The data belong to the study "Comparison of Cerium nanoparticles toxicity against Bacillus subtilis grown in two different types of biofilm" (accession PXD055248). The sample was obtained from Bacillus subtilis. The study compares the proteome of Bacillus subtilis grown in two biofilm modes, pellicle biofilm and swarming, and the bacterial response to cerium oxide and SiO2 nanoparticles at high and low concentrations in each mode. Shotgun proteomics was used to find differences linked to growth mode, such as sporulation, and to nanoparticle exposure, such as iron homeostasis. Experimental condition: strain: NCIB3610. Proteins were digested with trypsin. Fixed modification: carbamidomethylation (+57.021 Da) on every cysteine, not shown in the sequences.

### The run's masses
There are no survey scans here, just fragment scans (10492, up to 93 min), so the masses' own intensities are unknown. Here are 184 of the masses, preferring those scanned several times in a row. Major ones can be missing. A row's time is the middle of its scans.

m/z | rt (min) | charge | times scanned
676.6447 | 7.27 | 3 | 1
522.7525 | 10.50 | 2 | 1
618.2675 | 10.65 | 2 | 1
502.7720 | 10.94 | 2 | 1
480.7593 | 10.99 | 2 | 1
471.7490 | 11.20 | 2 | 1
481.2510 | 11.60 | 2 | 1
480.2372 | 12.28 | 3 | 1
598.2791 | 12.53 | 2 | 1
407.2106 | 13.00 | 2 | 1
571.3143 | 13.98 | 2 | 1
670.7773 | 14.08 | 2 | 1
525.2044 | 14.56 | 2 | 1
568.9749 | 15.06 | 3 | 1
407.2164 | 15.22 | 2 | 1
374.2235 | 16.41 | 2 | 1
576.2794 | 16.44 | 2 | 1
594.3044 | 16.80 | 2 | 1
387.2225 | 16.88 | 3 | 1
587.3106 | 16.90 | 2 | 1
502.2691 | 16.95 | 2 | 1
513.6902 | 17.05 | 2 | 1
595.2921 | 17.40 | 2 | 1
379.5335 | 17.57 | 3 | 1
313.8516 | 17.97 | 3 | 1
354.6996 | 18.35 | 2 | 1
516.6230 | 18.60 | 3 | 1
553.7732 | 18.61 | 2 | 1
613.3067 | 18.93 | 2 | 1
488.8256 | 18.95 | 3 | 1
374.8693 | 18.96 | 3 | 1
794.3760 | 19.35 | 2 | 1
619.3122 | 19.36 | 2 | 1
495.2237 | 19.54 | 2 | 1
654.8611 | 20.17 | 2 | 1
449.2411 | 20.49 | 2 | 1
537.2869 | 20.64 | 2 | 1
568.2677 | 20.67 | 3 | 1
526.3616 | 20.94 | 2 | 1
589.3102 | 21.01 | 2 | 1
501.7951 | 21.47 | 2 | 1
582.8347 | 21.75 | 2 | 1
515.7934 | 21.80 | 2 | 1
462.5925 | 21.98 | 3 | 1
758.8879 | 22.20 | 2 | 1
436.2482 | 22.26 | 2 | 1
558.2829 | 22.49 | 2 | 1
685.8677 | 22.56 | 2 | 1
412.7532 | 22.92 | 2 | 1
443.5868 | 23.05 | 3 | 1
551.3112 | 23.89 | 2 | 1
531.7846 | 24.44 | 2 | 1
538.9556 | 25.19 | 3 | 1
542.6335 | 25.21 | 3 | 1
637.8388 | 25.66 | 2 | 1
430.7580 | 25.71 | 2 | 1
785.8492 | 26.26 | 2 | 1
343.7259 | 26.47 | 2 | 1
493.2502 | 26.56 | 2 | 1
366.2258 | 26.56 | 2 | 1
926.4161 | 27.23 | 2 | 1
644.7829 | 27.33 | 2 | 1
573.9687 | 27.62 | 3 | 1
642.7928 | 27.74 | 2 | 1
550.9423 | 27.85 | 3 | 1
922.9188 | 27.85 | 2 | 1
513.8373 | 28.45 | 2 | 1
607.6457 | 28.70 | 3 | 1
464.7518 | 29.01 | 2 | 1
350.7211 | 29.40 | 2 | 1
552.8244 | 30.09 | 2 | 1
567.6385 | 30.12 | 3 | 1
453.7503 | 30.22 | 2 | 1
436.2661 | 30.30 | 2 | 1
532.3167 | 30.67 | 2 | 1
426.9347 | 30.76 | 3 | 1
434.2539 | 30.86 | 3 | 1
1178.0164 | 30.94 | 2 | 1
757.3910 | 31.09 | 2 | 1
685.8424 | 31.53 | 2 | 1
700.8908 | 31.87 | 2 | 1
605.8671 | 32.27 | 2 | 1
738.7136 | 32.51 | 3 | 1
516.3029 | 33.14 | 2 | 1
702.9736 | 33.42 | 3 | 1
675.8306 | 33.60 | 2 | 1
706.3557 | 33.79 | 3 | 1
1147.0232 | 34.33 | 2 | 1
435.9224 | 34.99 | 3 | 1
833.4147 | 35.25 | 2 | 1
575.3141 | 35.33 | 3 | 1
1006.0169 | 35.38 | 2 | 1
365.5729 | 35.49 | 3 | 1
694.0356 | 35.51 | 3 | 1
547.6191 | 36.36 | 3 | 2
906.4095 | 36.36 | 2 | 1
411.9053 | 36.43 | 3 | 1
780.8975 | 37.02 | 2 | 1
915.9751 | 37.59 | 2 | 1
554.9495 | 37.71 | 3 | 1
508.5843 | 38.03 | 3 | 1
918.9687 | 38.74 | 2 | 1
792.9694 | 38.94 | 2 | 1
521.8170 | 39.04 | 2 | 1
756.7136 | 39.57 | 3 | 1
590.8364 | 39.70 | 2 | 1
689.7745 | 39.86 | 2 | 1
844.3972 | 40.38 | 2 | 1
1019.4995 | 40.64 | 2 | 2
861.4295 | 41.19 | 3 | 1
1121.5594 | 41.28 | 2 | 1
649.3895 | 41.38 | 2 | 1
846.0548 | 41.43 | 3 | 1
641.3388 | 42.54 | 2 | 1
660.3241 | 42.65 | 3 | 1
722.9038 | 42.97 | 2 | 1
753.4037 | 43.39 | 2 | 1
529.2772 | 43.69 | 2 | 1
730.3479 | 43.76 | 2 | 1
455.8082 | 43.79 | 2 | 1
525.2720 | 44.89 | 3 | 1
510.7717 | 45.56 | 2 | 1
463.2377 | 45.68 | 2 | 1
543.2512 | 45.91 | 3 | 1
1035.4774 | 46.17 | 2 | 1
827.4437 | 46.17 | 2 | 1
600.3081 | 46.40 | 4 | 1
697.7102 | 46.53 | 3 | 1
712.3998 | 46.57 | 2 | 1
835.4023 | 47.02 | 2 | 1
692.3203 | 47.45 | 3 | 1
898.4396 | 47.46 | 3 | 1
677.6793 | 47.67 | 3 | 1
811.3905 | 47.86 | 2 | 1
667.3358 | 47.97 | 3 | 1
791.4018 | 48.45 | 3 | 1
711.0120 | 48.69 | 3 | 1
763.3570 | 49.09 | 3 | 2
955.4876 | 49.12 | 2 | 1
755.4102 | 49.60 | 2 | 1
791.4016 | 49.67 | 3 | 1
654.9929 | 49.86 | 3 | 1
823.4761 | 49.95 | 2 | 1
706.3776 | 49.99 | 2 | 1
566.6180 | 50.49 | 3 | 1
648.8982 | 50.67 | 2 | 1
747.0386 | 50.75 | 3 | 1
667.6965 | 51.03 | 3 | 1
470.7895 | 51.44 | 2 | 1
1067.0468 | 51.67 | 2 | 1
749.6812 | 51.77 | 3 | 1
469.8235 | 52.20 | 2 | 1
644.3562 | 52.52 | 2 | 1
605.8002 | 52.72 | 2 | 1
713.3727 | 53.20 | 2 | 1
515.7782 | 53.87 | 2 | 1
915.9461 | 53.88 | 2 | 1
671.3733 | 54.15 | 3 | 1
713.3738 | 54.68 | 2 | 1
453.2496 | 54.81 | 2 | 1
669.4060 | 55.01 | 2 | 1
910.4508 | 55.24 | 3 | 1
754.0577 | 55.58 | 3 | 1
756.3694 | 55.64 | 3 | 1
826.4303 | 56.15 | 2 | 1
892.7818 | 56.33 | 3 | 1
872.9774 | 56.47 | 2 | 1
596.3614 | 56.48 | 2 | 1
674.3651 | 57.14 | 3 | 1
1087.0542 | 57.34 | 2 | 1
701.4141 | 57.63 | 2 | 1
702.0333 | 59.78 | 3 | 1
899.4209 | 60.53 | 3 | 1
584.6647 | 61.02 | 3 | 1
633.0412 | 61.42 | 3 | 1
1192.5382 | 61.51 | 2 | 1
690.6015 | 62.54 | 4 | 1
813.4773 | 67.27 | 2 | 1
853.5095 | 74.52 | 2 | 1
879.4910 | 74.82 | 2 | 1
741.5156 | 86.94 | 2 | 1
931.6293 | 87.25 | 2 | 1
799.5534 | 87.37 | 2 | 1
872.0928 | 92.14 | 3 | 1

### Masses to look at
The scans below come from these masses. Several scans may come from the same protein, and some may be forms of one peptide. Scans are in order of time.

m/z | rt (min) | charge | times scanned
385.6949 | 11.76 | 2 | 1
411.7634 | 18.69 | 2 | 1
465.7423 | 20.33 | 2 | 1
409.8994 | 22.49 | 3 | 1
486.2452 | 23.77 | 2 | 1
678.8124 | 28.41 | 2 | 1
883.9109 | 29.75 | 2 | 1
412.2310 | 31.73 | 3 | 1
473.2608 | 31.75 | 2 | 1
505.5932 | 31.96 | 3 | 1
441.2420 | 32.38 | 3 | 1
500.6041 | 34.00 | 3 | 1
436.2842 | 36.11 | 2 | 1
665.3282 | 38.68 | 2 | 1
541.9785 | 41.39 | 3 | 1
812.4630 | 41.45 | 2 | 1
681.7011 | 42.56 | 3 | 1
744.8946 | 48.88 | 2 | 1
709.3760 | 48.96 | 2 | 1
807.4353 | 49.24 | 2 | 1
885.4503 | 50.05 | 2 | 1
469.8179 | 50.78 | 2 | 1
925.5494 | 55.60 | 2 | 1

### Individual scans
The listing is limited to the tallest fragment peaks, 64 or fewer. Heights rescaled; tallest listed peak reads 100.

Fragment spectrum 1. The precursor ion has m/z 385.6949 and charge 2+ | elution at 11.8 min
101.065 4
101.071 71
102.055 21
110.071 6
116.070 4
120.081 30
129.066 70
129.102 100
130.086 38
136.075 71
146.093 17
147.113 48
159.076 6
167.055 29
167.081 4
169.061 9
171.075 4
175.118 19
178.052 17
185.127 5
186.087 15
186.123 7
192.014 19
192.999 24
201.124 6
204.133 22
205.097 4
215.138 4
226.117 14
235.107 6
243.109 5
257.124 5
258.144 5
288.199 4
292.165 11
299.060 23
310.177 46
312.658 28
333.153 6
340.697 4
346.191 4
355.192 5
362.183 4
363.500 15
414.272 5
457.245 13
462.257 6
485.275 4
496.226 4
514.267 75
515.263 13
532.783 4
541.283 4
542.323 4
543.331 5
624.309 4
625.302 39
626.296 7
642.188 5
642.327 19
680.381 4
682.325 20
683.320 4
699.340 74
Ranked matches: {"AGQGFYK": "confident"}
Matched peaks:
y1 147.113
y2 310.177
y3 457.245
y4 514.267
y5 642.327
y6 699.340
b2 129.066
b3 257.124
y1-H2O 129.102
y1-NH3 130.086
y2-H2O 292.165
y5-NH3 625.302
y6-NH3 682.325
a2 101.071
internal GQ 186.087
internal GF 205.097
internal GQG 243.109
internal QGF 333.153
immonium F 120.081
immonium Y 136.075

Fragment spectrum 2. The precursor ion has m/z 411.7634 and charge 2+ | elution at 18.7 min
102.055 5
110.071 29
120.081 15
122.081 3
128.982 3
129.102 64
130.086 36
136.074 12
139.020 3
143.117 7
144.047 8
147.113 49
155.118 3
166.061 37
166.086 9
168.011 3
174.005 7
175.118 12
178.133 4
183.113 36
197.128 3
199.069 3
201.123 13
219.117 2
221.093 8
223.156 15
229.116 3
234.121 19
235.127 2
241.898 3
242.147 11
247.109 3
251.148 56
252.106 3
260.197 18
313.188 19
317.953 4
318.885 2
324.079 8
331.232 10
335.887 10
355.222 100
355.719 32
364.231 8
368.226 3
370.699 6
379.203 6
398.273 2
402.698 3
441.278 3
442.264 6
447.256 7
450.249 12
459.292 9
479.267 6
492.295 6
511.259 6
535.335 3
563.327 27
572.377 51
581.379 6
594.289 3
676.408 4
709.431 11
Ranked matches: {"IHLQALK": "confident"}
Matched peaks:
y1 147.113
y2 260.197
y3 331.232
y4 459.292
y5 572.377
y6 709.431
y6^2+ 355.222
b2 251.148
b3 364.231
b4 492.295
b5 563.327
b6 676.408
y1-H2O 129.102
y1-NH3 130.086
y4-H2O 441.278
y4-NH3 442.264
a2 223.156
a5 535.335
internal LQ 242.147
internal LQA 313.188
immonium H 110.071

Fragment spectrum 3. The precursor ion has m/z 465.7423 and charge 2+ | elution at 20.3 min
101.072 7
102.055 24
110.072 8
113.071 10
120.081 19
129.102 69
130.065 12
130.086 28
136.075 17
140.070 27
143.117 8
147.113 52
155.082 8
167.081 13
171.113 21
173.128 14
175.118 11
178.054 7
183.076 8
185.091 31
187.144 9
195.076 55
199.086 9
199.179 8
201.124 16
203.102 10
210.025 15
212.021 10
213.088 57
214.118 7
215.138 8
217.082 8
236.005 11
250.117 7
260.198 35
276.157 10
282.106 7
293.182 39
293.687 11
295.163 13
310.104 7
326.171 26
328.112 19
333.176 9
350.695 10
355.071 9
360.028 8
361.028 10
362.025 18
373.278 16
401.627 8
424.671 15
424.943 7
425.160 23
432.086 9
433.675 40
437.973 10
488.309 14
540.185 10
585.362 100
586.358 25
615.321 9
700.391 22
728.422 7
Ranked matches: {"ETDPDILK": "confident"}
Matched peaks:
y1 147.113
y2 260.198
y3 373.278
y4 488.309
y5 585.362
y5^2+ 293.182
y6 700.391
y6^2+ 350.695
y1-H2O 129.102
y1-NH3 130.086
b2-H2O 213.088
b3-H2O 328.112
b4-H2O 425.160
b5-H2O 540.185
a1 102.055
a2 203.102
internal PDI 326.171

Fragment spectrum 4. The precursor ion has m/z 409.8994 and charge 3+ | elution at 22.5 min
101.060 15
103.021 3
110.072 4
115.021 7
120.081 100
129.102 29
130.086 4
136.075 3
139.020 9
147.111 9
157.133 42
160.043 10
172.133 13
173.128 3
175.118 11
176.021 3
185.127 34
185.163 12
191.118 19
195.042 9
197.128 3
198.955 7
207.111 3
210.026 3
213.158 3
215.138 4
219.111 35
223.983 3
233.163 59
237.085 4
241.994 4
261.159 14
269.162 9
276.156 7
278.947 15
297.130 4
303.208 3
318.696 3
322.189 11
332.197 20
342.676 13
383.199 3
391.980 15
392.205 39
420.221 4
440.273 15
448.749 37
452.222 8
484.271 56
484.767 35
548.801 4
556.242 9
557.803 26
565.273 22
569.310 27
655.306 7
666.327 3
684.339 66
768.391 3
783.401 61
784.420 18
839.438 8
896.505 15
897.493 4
Ranked matches: {"IFALVDEHRK": "confident"}
Matched peaks:
y1 147.111
y3 440.273
y4 569.310
y5 684.339
y5^2+ 342.676
y6 783.401
y6^2+ 392.205
y7 896.505
y7^2+ 448.749
y8^2+ 484.271
y9^2+ 557.803
b2 261.159
b3 332.197
y1-H2O 129.102
y1-NH3 130.086
y4-H2O^2+ 276.156
y5-H2O 666.327
y6-H2O^2+ 383.199
y9-H2O^2+ 548.801
a2 233.163
internal AL-CO 157.133
internal AL 185.127
internal LV-CO 185.163
internal FA-CO 191.118
internal LV 213.158
internal FA 219.111
immonium H 110.072
immonium F 120.081

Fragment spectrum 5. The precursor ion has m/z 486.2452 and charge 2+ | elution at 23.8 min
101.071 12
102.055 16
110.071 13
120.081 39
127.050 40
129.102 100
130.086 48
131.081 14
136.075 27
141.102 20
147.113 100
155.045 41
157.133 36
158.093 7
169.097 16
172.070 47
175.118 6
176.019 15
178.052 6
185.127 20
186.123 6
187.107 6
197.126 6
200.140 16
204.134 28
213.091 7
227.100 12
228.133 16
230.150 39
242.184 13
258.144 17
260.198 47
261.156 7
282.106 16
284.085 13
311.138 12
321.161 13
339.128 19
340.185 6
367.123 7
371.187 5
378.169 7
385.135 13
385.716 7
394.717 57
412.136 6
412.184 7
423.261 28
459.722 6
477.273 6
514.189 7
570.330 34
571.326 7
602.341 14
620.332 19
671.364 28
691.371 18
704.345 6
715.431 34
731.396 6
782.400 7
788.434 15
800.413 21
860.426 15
Ranked matches: {"GNETFYIK": "confident"}
Matched peaks:
y1 147.113
y2 260.198
y3 423.261
y4 570.330
y5 671.364
y6 800.413
b2 172.070
y1-H2O 129.102
y1-NH3 130.086
y6-H2O 782.400
b2-NH3 155.045
b3-NH3 284.085
b4-NH3 385.135
internal ETF 378.169
immonium E 102.055
immonium F 120.081
immonium Y 136.075

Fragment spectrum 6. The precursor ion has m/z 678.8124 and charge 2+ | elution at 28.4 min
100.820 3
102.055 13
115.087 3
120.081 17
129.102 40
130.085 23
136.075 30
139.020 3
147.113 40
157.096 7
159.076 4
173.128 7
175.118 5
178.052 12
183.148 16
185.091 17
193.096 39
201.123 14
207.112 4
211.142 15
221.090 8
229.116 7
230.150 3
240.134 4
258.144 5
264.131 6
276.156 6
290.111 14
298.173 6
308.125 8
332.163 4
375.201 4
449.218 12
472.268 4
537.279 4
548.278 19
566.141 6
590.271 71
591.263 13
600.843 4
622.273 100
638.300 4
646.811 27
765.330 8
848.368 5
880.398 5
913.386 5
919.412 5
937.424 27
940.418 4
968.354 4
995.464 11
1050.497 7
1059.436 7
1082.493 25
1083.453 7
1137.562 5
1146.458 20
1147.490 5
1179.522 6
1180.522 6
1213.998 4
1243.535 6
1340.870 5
Ranked matches: {"IPSFM(+15.99)NDM(+15.99)LEK": "tentative", "LPSFM(+15.99)NDM(+15.99)LEK": "tentative"}
Matched peaks (best match):
y1 147.113
y2 276.156
y6 765.330
y8 1059.436
y9 1146.458
y10 1243.535
y10^2+ 622.273
b2 211.142
b3 298.173
y1-H2O 129.102
y1-NH3 130.085
y2-H2O 258.144
y4-CH4SO 472.268
y7-CH4SO 848.368
y10-CH4SO 1179.522
a2 183.148
prec-CH4SO^2+ 646.811
immonium E 102.055
immonium F 120.081
y10-CH4SO isotope 1180.522

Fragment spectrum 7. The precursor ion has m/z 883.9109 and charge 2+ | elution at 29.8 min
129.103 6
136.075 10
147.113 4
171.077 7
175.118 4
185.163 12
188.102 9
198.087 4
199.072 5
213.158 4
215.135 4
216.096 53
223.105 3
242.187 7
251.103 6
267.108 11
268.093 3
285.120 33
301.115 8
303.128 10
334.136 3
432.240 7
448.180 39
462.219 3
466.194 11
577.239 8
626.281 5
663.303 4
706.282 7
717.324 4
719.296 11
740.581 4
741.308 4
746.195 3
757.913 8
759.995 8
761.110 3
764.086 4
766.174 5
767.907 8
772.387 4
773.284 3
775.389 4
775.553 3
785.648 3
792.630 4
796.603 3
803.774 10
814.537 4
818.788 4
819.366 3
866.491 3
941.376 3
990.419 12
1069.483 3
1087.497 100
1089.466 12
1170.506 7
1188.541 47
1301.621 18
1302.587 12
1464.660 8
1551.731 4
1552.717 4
Ranked matches: {"NTSYITPGNLEDDAEK": "confident"}
Matched peaks:
y1 147.113
y4 462.219
y5 577.239
y6 706.282
y7 819.366
y9 990.419
y10 1087.497
y11 1188.541
y12 1301.621
y13 1464.660
y14 1551.731
b2 216.096
b3 303.128
b4 466.194
y1-H2O 129.103
y10-H2O 1069.483
y11-H2O 1170.506
b2-H2O 198.087
b2-NH3 199.072
b3-H2O 285.120
b4-H2O 448.180
b6-NH3 663.303
a2 188.102
internal SY-CO 223.105
internal SY 251.103
immonium Y 136.075

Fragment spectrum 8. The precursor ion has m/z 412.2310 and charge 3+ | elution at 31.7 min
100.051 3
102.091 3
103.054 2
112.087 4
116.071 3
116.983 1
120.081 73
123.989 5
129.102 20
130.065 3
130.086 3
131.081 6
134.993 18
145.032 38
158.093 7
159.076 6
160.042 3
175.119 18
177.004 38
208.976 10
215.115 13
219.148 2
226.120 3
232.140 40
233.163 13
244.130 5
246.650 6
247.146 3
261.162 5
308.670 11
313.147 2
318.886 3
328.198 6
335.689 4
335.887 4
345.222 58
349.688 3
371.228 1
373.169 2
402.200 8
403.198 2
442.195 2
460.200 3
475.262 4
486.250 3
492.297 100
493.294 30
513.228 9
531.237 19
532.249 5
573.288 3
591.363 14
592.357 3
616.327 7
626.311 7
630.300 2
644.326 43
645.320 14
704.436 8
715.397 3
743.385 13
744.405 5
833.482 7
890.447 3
Ranked matches: {"ASDKELVFLGR": "confident"}
Matched peaks:
y1 175.119
y2 232.140
y3 345.222
y4 492.297
y4^2+ 246.650
y5 591.363
y6 704.436
y7 833.482
b2 159.076
b4 402.200
b5 531.237
b6 644.326
b7 743.385
b8 890.447
y1-NH3 158.093
y2-NH3 215.115
y3-NH3 328.198
y4-NH3 475.262
b5-H2O 513.228
b6-H2O 626.311
a2 131.081
a6 616.327
a7 715.397
internal FL-CO 233.163
internal DK 244.130
internal FL 261.162
internal KEL 371.228
internal DKE 373.169
internal SDKE 460.200
immonium R-NH3 112.087
immonium F 120.081

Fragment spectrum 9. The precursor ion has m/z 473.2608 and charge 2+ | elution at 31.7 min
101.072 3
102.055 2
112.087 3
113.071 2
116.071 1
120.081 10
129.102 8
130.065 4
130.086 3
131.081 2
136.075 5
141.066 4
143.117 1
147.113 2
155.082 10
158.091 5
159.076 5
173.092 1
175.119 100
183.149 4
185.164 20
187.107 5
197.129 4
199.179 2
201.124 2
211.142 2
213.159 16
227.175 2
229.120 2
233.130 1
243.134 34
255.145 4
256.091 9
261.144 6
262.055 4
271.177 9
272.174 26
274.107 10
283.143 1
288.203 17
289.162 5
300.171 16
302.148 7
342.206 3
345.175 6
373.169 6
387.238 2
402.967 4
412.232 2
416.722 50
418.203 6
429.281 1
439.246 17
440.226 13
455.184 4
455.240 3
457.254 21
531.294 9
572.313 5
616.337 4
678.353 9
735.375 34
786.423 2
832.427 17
Ranked matches: {"IPGFLENR": "confident"}
Matched peaks:
y1 175.119
y2 289.162
y3 418.203
y5 678.353
y6 735.375
y7 832.427
y7^2+ 416.722
b2 211.142
y1-NH3 158.091
a2 183.149
internal PG 155.082
internal LE 243.134
internal PGF 302.148
immonium E 102.055
immonium R-NH3 112.087
immonium F 120.081

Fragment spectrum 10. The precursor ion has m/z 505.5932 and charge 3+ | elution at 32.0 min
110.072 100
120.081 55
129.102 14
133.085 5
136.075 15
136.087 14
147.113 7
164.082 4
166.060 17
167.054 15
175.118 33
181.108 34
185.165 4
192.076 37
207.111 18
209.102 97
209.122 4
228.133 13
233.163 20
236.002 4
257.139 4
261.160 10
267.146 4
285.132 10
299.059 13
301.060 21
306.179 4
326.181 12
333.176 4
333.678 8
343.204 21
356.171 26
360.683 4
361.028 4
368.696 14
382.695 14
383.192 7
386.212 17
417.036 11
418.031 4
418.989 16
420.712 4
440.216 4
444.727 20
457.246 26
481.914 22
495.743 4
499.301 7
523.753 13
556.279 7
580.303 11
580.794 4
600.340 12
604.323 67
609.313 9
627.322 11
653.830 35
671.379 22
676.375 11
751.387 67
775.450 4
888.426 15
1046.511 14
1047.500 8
Ranked matches: {"AHFLGTHFFNPAR": "confident"}
Matched peaks:
y1 175.118
y3 343.204
y4 457.246
y5 604.323
y6 751.387
y7^2+ 444.727
y9 1046.511
y9^2+ 523.753
y10^2+ 580.303
y11^2+ 653.830
y12^3+ 481.914
b2 209.102
b3 356.171
b6 627.322
b7^2+ 382.695
y3-NH3 326.181
b6-H2O 609.313
a2 181.108
internal FL-CO 233.163
internal HF-CO 257.139
internal FL 261.160
internal HF 285.132
immonium H 110.072
immonium F 120.081

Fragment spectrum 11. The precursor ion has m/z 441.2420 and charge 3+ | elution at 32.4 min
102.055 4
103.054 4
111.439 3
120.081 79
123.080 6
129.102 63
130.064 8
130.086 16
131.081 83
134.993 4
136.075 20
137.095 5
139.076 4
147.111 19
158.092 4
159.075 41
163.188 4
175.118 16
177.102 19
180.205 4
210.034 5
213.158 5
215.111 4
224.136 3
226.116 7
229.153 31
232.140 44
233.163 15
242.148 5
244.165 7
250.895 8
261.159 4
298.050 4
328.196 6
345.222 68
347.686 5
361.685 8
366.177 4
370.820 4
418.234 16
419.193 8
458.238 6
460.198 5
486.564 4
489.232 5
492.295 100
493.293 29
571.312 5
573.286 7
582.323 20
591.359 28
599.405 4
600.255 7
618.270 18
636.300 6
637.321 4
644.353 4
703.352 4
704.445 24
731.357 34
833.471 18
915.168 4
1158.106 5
Relative to scan 8, the neutral mass is about 87.03 Da heavier. The peaks in common include that scan's y1, y2, y3, y4, y5 and y6. Shifted by that mass: that scan's b4 to 489.232 (b5 here), b5 to 618.270 (b6 here), b6 to 731.357 (b7 here).
Ranked matches: {"SASDKELVFLGR": "confident"}
Matched peaks:
y1 175.118
y2 232.140
y3 345.222
y4 492.295
y5 591.359
y6 704.445
y10^2+ 582.323
b2 159.075
b5 489.232
b6 618.270
b7 731.357
b7^2+ 366.177
y1-NH3 158.092
y2-NH3 215.111
y3-NH3 328.196
b6-H2O 600.255
a2 131.081
internal LV 213.158
internal FL-CO 233.163
internal FL 261.159
immonium E 102.055
immonium F 120.081

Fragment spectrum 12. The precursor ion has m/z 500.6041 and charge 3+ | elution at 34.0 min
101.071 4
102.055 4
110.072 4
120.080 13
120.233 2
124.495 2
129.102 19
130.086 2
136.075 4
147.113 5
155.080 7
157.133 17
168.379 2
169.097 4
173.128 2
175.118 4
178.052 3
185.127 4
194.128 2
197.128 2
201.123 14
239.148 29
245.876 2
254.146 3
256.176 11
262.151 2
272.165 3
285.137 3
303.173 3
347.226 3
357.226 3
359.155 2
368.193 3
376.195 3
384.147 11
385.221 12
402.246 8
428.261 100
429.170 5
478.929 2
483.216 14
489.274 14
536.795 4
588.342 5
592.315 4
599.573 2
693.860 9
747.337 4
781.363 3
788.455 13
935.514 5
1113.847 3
Ranked matches: {"LADQHFSLVINSR": "confident"}
Matched peaks:
y1 175.118
y2 262.151
y3 376.195
y4 489.274
y5 588.342
y7 788.455
y8 935.514
y9^2+ 536.795
y12^2+ 693.860
b2 185.127
y10-NH3^2+ 592.315
b7-H2O 781.363
a2 157.133
immonium Q 101.071
immonium H 110.072
immonium F 120.080

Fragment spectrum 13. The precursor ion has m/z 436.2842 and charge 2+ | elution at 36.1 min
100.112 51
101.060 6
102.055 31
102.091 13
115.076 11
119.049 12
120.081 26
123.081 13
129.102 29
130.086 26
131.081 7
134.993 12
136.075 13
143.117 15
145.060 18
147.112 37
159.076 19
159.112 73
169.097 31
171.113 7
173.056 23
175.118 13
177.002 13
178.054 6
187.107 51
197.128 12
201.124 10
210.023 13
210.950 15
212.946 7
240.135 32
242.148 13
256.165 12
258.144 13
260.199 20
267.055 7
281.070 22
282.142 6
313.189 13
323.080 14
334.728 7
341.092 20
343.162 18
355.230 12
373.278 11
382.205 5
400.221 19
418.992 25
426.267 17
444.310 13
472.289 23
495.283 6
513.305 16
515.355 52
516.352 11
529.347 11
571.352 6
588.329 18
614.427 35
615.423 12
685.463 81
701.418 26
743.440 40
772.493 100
Ranked matches: {"VSALLGIAK": "tentative"}
Matched peaks:
y1 147.112
y6 614.427
y7 685.463
y8 772.493
b2 187.107
b3 258.144
y1-H2O 129.102
y1-NH3 130.086
y2-NH3 201.124
b2-H2O 169.097
b3-H2O 240.135
a2 159.112
internal GIA 242.148

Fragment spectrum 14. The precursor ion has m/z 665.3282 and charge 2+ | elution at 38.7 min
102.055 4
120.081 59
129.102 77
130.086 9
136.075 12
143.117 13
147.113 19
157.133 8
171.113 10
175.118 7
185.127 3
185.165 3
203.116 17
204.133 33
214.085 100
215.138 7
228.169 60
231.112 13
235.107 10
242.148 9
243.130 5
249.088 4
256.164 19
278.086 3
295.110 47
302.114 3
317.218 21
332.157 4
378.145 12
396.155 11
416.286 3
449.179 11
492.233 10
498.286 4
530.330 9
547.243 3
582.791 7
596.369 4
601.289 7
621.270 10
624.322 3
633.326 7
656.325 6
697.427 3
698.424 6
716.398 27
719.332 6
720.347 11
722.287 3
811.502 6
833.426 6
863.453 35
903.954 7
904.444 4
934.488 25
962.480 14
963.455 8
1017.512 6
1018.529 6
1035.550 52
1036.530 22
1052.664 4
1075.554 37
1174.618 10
Ranked matches: {"FM(+15.99)TAFGENVLGK": "confident"}
Matched peaks:
y1 147.113
y2 204.133
y3 317.218
y4 416.286
y5 530.330
y7 716.398
y8 863.453
y9 934.488
y10 1035.550
b2 295.110
b3 396.155
y1-H2O 129.102
y1-NH3 130.086
y10-NH3 1018.529
y11-H2O^2+ 582.791
b2-CH4SO 231.112
b3-CH4SO 332.157
b3-H2O 378.145
b4-H2O 449.179
prec-CH4SO^2+ 633.326
prec-H2O^2+ 656.325
immonium E 102.055
immonium F 120.081

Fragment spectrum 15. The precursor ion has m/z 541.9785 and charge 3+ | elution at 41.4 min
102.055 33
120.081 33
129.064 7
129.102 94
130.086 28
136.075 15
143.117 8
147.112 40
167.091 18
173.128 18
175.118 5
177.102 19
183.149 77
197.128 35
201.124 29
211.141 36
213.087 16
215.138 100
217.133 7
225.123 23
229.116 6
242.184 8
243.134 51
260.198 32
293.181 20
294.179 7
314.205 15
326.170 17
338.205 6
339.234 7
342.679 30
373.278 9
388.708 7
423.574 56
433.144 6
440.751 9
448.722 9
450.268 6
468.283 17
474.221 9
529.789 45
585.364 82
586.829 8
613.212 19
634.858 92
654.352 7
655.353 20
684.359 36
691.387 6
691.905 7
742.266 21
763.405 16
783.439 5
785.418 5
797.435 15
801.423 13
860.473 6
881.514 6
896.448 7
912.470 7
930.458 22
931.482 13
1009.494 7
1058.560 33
Against scan 3, this peptide measures about 693.44 Da heavier. The peaks in common include that scan's y1, y2, y3, y5 and y5^2+.
Ranked matches: {"EIIPIKETDPDILK": "confident"}
Matched peaks:
y1 147.112
y2 260.198
y3 373.278
y5 585.364
y5^2+ 293.181
y7 801.423
y8 930.458
y9 1058.560
y9^2+ 529.789
y11^2+ 634.858
y11^3+ 423.574
y12^2+ 691.387
b2 243.134
y1-H2O 129.102
y1-NH3 130.086
y2-H2O 242.184
y7-H2O 783.439
y8-H2O 912.470
b2-H2O 225.123
b3-H2O 338.205
a1 102.055
a2 215.138
internal IP-CO 183.149
internal IP 211.141
internal DI 229.116
internal PDI 326.170
internal PIK 339.234

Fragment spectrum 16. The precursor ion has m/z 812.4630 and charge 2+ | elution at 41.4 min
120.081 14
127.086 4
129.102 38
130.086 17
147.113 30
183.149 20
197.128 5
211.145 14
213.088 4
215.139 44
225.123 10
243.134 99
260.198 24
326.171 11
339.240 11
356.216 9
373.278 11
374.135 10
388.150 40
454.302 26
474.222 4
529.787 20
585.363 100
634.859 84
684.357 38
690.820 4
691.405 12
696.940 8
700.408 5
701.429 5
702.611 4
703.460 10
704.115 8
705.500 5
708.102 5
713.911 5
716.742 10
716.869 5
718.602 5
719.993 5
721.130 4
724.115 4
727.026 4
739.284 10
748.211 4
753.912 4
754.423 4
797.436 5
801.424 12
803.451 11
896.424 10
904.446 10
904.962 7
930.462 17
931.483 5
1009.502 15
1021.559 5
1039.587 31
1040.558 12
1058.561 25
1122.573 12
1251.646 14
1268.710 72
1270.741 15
Same neutral mass as scan 15, at another charge and at about the same time. The peaks in common include scan 15's y2, y3, y5, y7, y8, y9, y9^2+ and y11^2+.
Ranked matches: {"EIIPIKETDPDILK": "confident"}
Matched peaks:
y1 147.113
y2 260.198
y3 373.278
y5 585.363
y7 801.424
y8 930.462
y9 1058.561
y9^2+ 529.787
y11 1268.710
y11^2+ 634.859
y12^2+ 691.405
b2 243.134
b3 356.216
b9 1039.587
b11 1251.646
y1-H2O 129.102
y1-NH3 130.086
y9-H2O 1040.558
b2-H2O 225.123
b9-H2O 1021.559
a2 215.139
prec-H2O^2+ 803.451
internal IP-CO 183.149
internal IP 211.145
internal DP 213.088
internal PDI 326.171
internal PIK 339.240
internal KETD 474.222
internal PIKETD 684.357

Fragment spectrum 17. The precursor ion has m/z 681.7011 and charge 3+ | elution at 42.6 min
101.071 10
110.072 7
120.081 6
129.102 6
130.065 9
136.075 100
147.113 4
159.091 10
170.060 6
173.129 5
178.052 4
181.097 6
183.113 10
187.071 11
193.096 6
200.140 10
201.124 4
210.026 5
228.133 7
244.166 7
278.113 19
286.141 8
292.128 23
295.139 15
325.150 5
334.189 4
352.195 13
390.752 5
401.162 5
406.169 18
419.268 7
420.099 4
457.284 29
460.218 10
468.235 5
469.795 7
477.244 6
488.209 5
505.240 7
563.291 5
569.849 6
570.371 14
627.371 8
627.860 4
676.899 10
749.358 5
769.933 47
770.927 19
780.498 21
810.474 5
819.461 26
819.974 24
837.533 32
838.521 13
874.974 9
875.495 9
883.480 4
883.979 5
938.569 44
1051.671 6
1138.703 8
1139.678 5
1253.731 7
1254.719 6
Ranked matches: {"GGYQVGEVDSITGPLIGRPK": "confident"}
Matched peaks:
y1 147.113
y2 244.166
y4 457.284
y5 570.371
y7 780.498
y7^2+ 390.752
y8 837.533
y8^2+ 419.268
y9 938.569
y9^2+ 469.795
y10 1051.671
y11 1138.703
y11^2+ 569.849
y12 1253.731
y12^2+ 627.371
y13^2+ 676.899
y15^2+ 769.933
y16^2+ 819.461
y17^2+ 883.480
b3 278.113
b4 406.169
b5 505.240
y1-H2O 129.102
y16-H2O^2+ 810.474
y17-NH3^2+ 874.974
b5-NH3 488.209
a5 477.244
internal SI-CO 173.129
internal SI-H2O 183.113
internal GE 187.071
internal QV-CO 200.140
internal SI 201.124
internal QV 228.133
internal VGE 286.141
internal YQ 292.128
immonium Q 101.071
immonium Y 136.075
y17^2+ isotope 883.979

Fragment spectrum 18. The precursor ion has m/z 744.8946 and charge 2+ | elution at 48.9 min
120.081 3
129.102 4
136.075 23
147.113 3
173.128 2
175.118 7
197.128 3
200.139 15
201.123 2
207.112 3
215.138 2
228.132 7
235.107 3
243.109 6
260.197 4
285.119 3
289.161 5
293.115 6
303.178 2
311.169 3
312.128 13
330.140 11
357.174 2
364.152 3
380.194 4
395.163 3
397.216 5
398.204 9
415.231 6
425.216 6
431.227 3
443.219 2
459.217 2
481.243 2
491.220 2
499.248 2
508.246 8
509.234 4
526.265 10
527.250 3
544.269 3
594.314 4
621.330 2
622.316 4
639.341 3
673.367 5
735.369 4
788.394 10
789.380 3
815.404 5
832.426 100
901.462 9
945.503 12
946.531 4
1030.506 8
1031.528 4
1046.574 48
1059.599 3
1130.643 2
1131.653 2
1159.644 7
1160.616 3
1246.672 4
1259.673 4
Relative to scan 9, this peptide measures about 543.27 Da heavier. Recurring here: that scan's y1, y2, y6 and y7.
Ranked matches: {"AGNSITIPGFLENR": "confident"}
Matched peaks:
y1 175.118
y2 289.161
y6 735.369
y7 832.426
y8 945.503
y9 1046.574
y10 1159.644
y11 1246.672
b3 243.109
b4 330.140
b5 443.219
b6 544.269
y7-NH3 815.404
b4-H2O 312.128
b5-H2O 425.216
b6-H2O 526.265
b6-NH3 527.250
b7-H2O 639.341
a5 415.231
internal SI-CO 173.128
internal IT-H2O 197.128
internal SI 201.123
internal IT 215.138
internal LEN 357.174
immonium F 120.081

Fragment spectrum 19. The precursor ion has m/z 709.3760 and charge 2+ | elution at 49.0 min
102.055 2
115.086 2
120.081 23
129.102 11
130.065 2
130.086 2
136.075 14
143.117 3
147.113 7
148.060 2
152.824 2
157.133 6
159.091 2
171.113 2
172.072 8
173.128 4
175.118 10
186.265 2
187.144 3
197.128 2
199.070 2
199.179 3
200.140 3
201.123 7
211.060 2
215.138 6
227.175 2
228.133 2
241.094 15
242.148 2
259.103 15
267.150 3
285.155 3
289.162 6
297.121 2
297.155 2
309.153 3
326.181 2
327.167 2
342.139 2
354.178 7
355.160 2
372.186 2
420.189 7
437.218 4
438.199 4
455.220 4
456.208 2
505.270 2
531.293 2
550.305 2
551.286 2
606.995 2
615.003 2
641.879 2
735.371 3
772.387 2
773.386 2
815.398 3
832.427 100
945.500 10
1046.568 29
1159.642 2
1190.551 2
Compared with scan 18, this peptide measures about 71.04 Da lighter. Shared peaks include scan 18's y1, y2, y6, y7, y8, y9 and y10. Moved by the same mass: that scan's b3 to 172.072 (b2 here), b4 to 259.103 (b3 here), b5 to 372.186 (b4 here).
Ranked matches: {"GNSITIPGFLENR": "confident"}
Matched peaks:
y1 175.118
y2 289.162
y4 531.293
y6 735.371
y7 832.427
y8 945.500
y9 1046.568
y10 1159.642
b2 172.072
b3 259.103
b4 372.186
y7-NH3 815.398
b3-H2O 241.094
b4-H2O 354.178
b4-NH3 355.160
b5-H2O 455.220
b5-NH3 456.208
internal SI-CO 173.128
internal IT-CO 187.144
internal IT-H2O 197.128
internal SI 201.123
internal IT 215.138
immonium E 102.055
immonium F 120.081

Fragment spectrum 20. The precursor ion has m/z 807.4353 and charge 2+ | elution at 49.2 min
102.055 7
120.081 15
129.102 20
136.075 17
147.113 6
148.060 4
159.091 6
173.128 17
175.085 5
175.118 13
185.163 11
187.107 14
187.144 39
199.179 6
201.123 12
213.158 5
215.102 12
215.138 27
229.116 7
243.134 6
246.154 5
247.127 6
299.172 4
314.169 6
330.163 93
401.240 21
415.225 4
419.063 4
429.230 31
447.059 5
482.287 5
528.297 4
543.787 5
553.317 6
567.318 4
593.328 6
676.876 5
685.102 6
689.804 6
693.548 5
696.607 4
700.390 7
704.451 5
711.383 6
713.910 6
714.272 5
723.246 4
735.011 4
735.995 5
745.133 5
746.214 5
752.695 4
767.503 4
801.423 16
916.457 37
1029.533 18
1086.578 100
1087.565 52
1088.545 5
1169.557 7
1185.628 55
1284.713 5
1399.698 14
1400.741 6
Ranked matches: {"TLDVVGLDTFAHVAR": "confident"}
Matched peaks:
y1 175.118
y2 246.154
y4 482.287
y5 553.317
y6 700.390
y7 801.423
y8 916.457
y9 1029.533
y10 1086.578
y10^2+ 543.787
y11 1185.628
y11^2+ 593.328
y12 1284.713
y13 1399.698
b2 215.138
b3 330.163
b4 429.230
b5 528.297
b6-H2O 567.318
b14-H2O^2+ 711.383
a2 187.144
a4 401.240
internal DV-CO 187.107
internal LD-CO 201.123
internal DV 215.102
internal LD 229.116
internal DVV 314.169
immonium F 120.081

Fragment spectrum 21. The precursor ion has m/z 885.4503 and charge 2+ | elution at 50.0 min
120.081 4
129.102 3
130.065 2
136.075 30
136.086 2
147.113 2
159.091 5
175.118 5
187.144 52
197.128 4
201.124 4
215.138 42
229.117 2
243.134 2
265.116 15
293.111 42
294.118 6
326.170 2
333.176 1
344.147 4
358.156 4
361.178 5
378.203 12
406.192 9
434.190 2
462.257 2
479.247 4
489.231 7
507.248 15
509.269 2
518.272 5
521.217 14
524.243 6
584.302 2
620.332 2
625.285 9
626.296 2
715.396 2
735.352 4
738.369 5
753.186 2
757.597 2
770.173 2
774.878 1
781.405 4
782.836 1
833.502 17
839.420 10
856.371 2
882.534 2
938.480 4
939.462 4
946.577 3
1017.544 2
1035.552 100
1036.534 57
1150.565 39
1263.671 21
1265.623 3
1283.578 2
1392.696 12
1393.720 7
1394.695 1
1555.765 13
Ranked matches: {"TIYELDPVTLTYGER": "confident"}
Matched peaks:
y1 175.118
y3 361.178
y4 524.243
y5 625.285
y6 738.369
y7 839.420
y8 938.480
y9 1035.552
y9^2+ 518.272
y10 1150.565
y11 1263.671
y12 1392.696
y13 1555.765
b2 215.138
b3 378.203
b4 507.248
b5 620.332
b6 735.352
y9-H2O 1017.544
y9-H2O^2+ 509.269
b2-H2O 197.128
b4-H2O 489.231
a2 187.144
a4 479.247
internal VT 201.124
internal LD 229.117
internal EL 243.134
internal TY 265.116
internal YE 293.111
internal LDP 326.170
internal ELD 358.156
internal IYE 406.192
immonium Y 136.075

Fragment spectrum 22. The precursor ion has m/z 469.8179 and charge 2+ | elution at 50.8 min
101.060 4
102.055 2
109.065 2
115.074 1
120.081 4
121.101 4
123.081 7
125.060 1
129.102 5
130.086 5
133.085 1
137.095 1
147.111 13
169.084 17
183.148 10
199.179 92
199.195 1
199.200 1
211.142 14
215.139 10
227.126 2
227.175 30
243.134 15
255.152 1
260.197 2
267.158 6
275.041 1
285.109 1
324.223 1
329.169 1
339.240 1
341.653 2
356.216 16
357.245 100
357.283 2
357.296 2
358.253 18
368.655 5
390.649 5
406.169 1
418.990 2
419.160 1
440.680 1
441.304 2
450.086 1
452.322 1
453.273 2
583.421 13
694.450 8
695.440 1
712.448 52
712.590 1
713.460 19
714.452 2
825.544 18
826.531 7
Ranked matches: {"LLEIIPIK": "confident"}
Matched peaks:
y1 147.111
y2 260.197
y3 357.245
y5 583.421
y6 712.448
y7 825.544
b2 227.175
b3 356.216
y1-H2O 129.102
y1-NH3 130.086
y3-H2O 339.240
y4-H2O 452.322
y6-H2O 694.450
y6-NH3 695.440
a2 199.179
internal IP-CO 183.148
internal IP 211.142
internal LE-CO 215.139
internal LE 243.134
immonium E 102.055

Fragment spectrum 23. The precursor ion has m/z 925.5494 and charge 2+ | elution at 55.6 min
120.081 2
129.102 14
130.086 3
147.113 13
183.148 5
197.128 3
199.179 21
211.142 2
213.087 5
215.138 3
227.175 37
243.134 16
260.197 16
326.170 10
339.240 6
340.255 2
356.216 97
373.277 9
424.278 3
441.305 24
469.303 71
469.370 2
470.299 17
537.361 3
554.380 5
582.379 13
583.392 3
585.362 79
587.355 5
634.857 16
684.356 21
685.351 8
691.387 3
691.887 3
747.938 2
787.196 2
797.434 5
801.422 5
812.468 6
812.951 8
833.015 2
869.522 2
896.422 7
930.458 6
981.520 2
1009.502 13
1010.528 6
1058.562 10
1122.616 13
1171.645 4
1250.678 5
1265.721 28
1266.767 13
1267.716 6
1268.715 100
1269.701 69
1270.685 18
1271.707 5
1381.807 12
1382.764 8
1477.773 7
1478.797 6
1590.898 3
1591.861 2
Against scan 15, the neutral mass is about 226.17 Da heavier. Recurring here: scan 15's y1, y2, y3, y5, y7, y9, y11^2+ and y12^2+. Shifted by that mass: that scan's b2 to 469.303 (b4 here).
Ranked matches: {"LLEIIPIKETDPDILK": "confident"}
Matched peaks:
y1 147.113
y2 260.197
y3 373.277
y5 585.362
y7 801.422
y9 1058.562
y10 1171.645
y11 1268.715
y11^2+ 634.857
y12 1381.807
y12^2+ 691.387
y13^2+ 747.938
y14^2+ 812.468
b2 227.175
b3 356.216
b4 469.303
b5 582.379
b11 1265.721
b14 1590.898
y1-H2O 129.102
y1-NH3 130.086
y4-H2O 470.299
y11-H2O 1250.678
a2 199.179
a4 441.305
internal IP-CO 183.148
internal IP 211.142
internal DP 213.087
internal LE-CO 215.138
internal LE 243.134
internal PDI 326.170
internal PIK 339.240
internal PIKETD 684.356
y12^2+ isotope 691.887

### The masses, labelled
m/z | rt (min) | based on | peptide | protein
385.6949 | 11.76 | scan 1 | AGQGFYK | fadN
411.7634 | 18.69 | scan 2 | IHLQALK | fadN
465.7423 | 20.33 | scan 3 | ETDPDILK | fadN
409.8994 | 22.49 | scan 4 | IFALVDEHRK | fadN
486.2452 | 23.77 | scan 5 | GNETFYIK | fadN
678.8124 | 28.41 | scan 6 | IPSFM(+15.99)NDM(+15.99)LEK (I or L uncertain) | fadN
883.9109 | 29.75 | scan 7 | NTSYITPGNLEDDAEK | fadN
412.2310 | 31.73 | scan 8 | ASDKELVFLGR | putP
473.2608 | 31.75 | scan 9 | IPGFLENR | putP
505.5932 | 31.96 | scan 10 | AHFLGTHFFNPAR | fadN
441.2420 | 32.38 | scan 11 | SASDKELVFLGR | putP
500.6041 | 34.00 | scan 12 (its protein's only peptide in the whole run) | LADQHFSLVINSR | bacG (rests on one peptide)
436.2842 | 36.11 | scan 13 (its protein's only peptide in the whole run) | VSALLGIAK (uncertain) | Sigma-70 family RNA polymerase sigma factor (A0AAQ3ETK9), if the peptide is right (rests on one peptide)
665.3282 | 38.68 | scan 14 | FM(+15.99)TAFGENVLGK | fadN
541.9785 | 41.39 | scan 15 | EIIPIKETDPDILK | fadN
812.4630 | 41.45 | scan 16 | EIIPIKETDPDILK | fadN
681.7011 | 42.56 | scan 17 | GGYQVGEVDSITGPLIGRPK | fadN
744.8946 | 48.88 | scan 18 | AGNSITIPGFLENR | putP
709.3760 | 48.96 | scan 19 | GNSITIPGFLENR | putP
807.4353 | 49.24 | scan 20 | TLDVVGLDTFAHVAR | fadN
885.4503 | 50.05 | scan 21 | TIYELDPVTLTYGER | fadN
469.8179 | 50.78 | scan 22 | LLEIIPIK | fadN
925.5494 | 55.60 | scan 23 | LLEIIPIKETDPDILK | fadN

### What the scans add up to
- Scans 1, 2, 3, 4, 5, 6, 7, 10, 14, 15, 16, 17, 20, 21, 22 and 23: 15 peptides of Probable 3-hydroxyacyl-CoA dehydrogenase (fadN, O32178). These scans cover residues 82-97, 118-127, 154-166, 170-197, 228-247, 253-267, 283-293, 300-306, 311-325, 433-440 and 463-469 of its 789 residues.
- Scans 8, 9, 11, 18 and 19: 5 peptides of High-affinity proline transporter PutP (putP, P94392). These scans cover residues 87-100 and 344-355 of its 473 residues.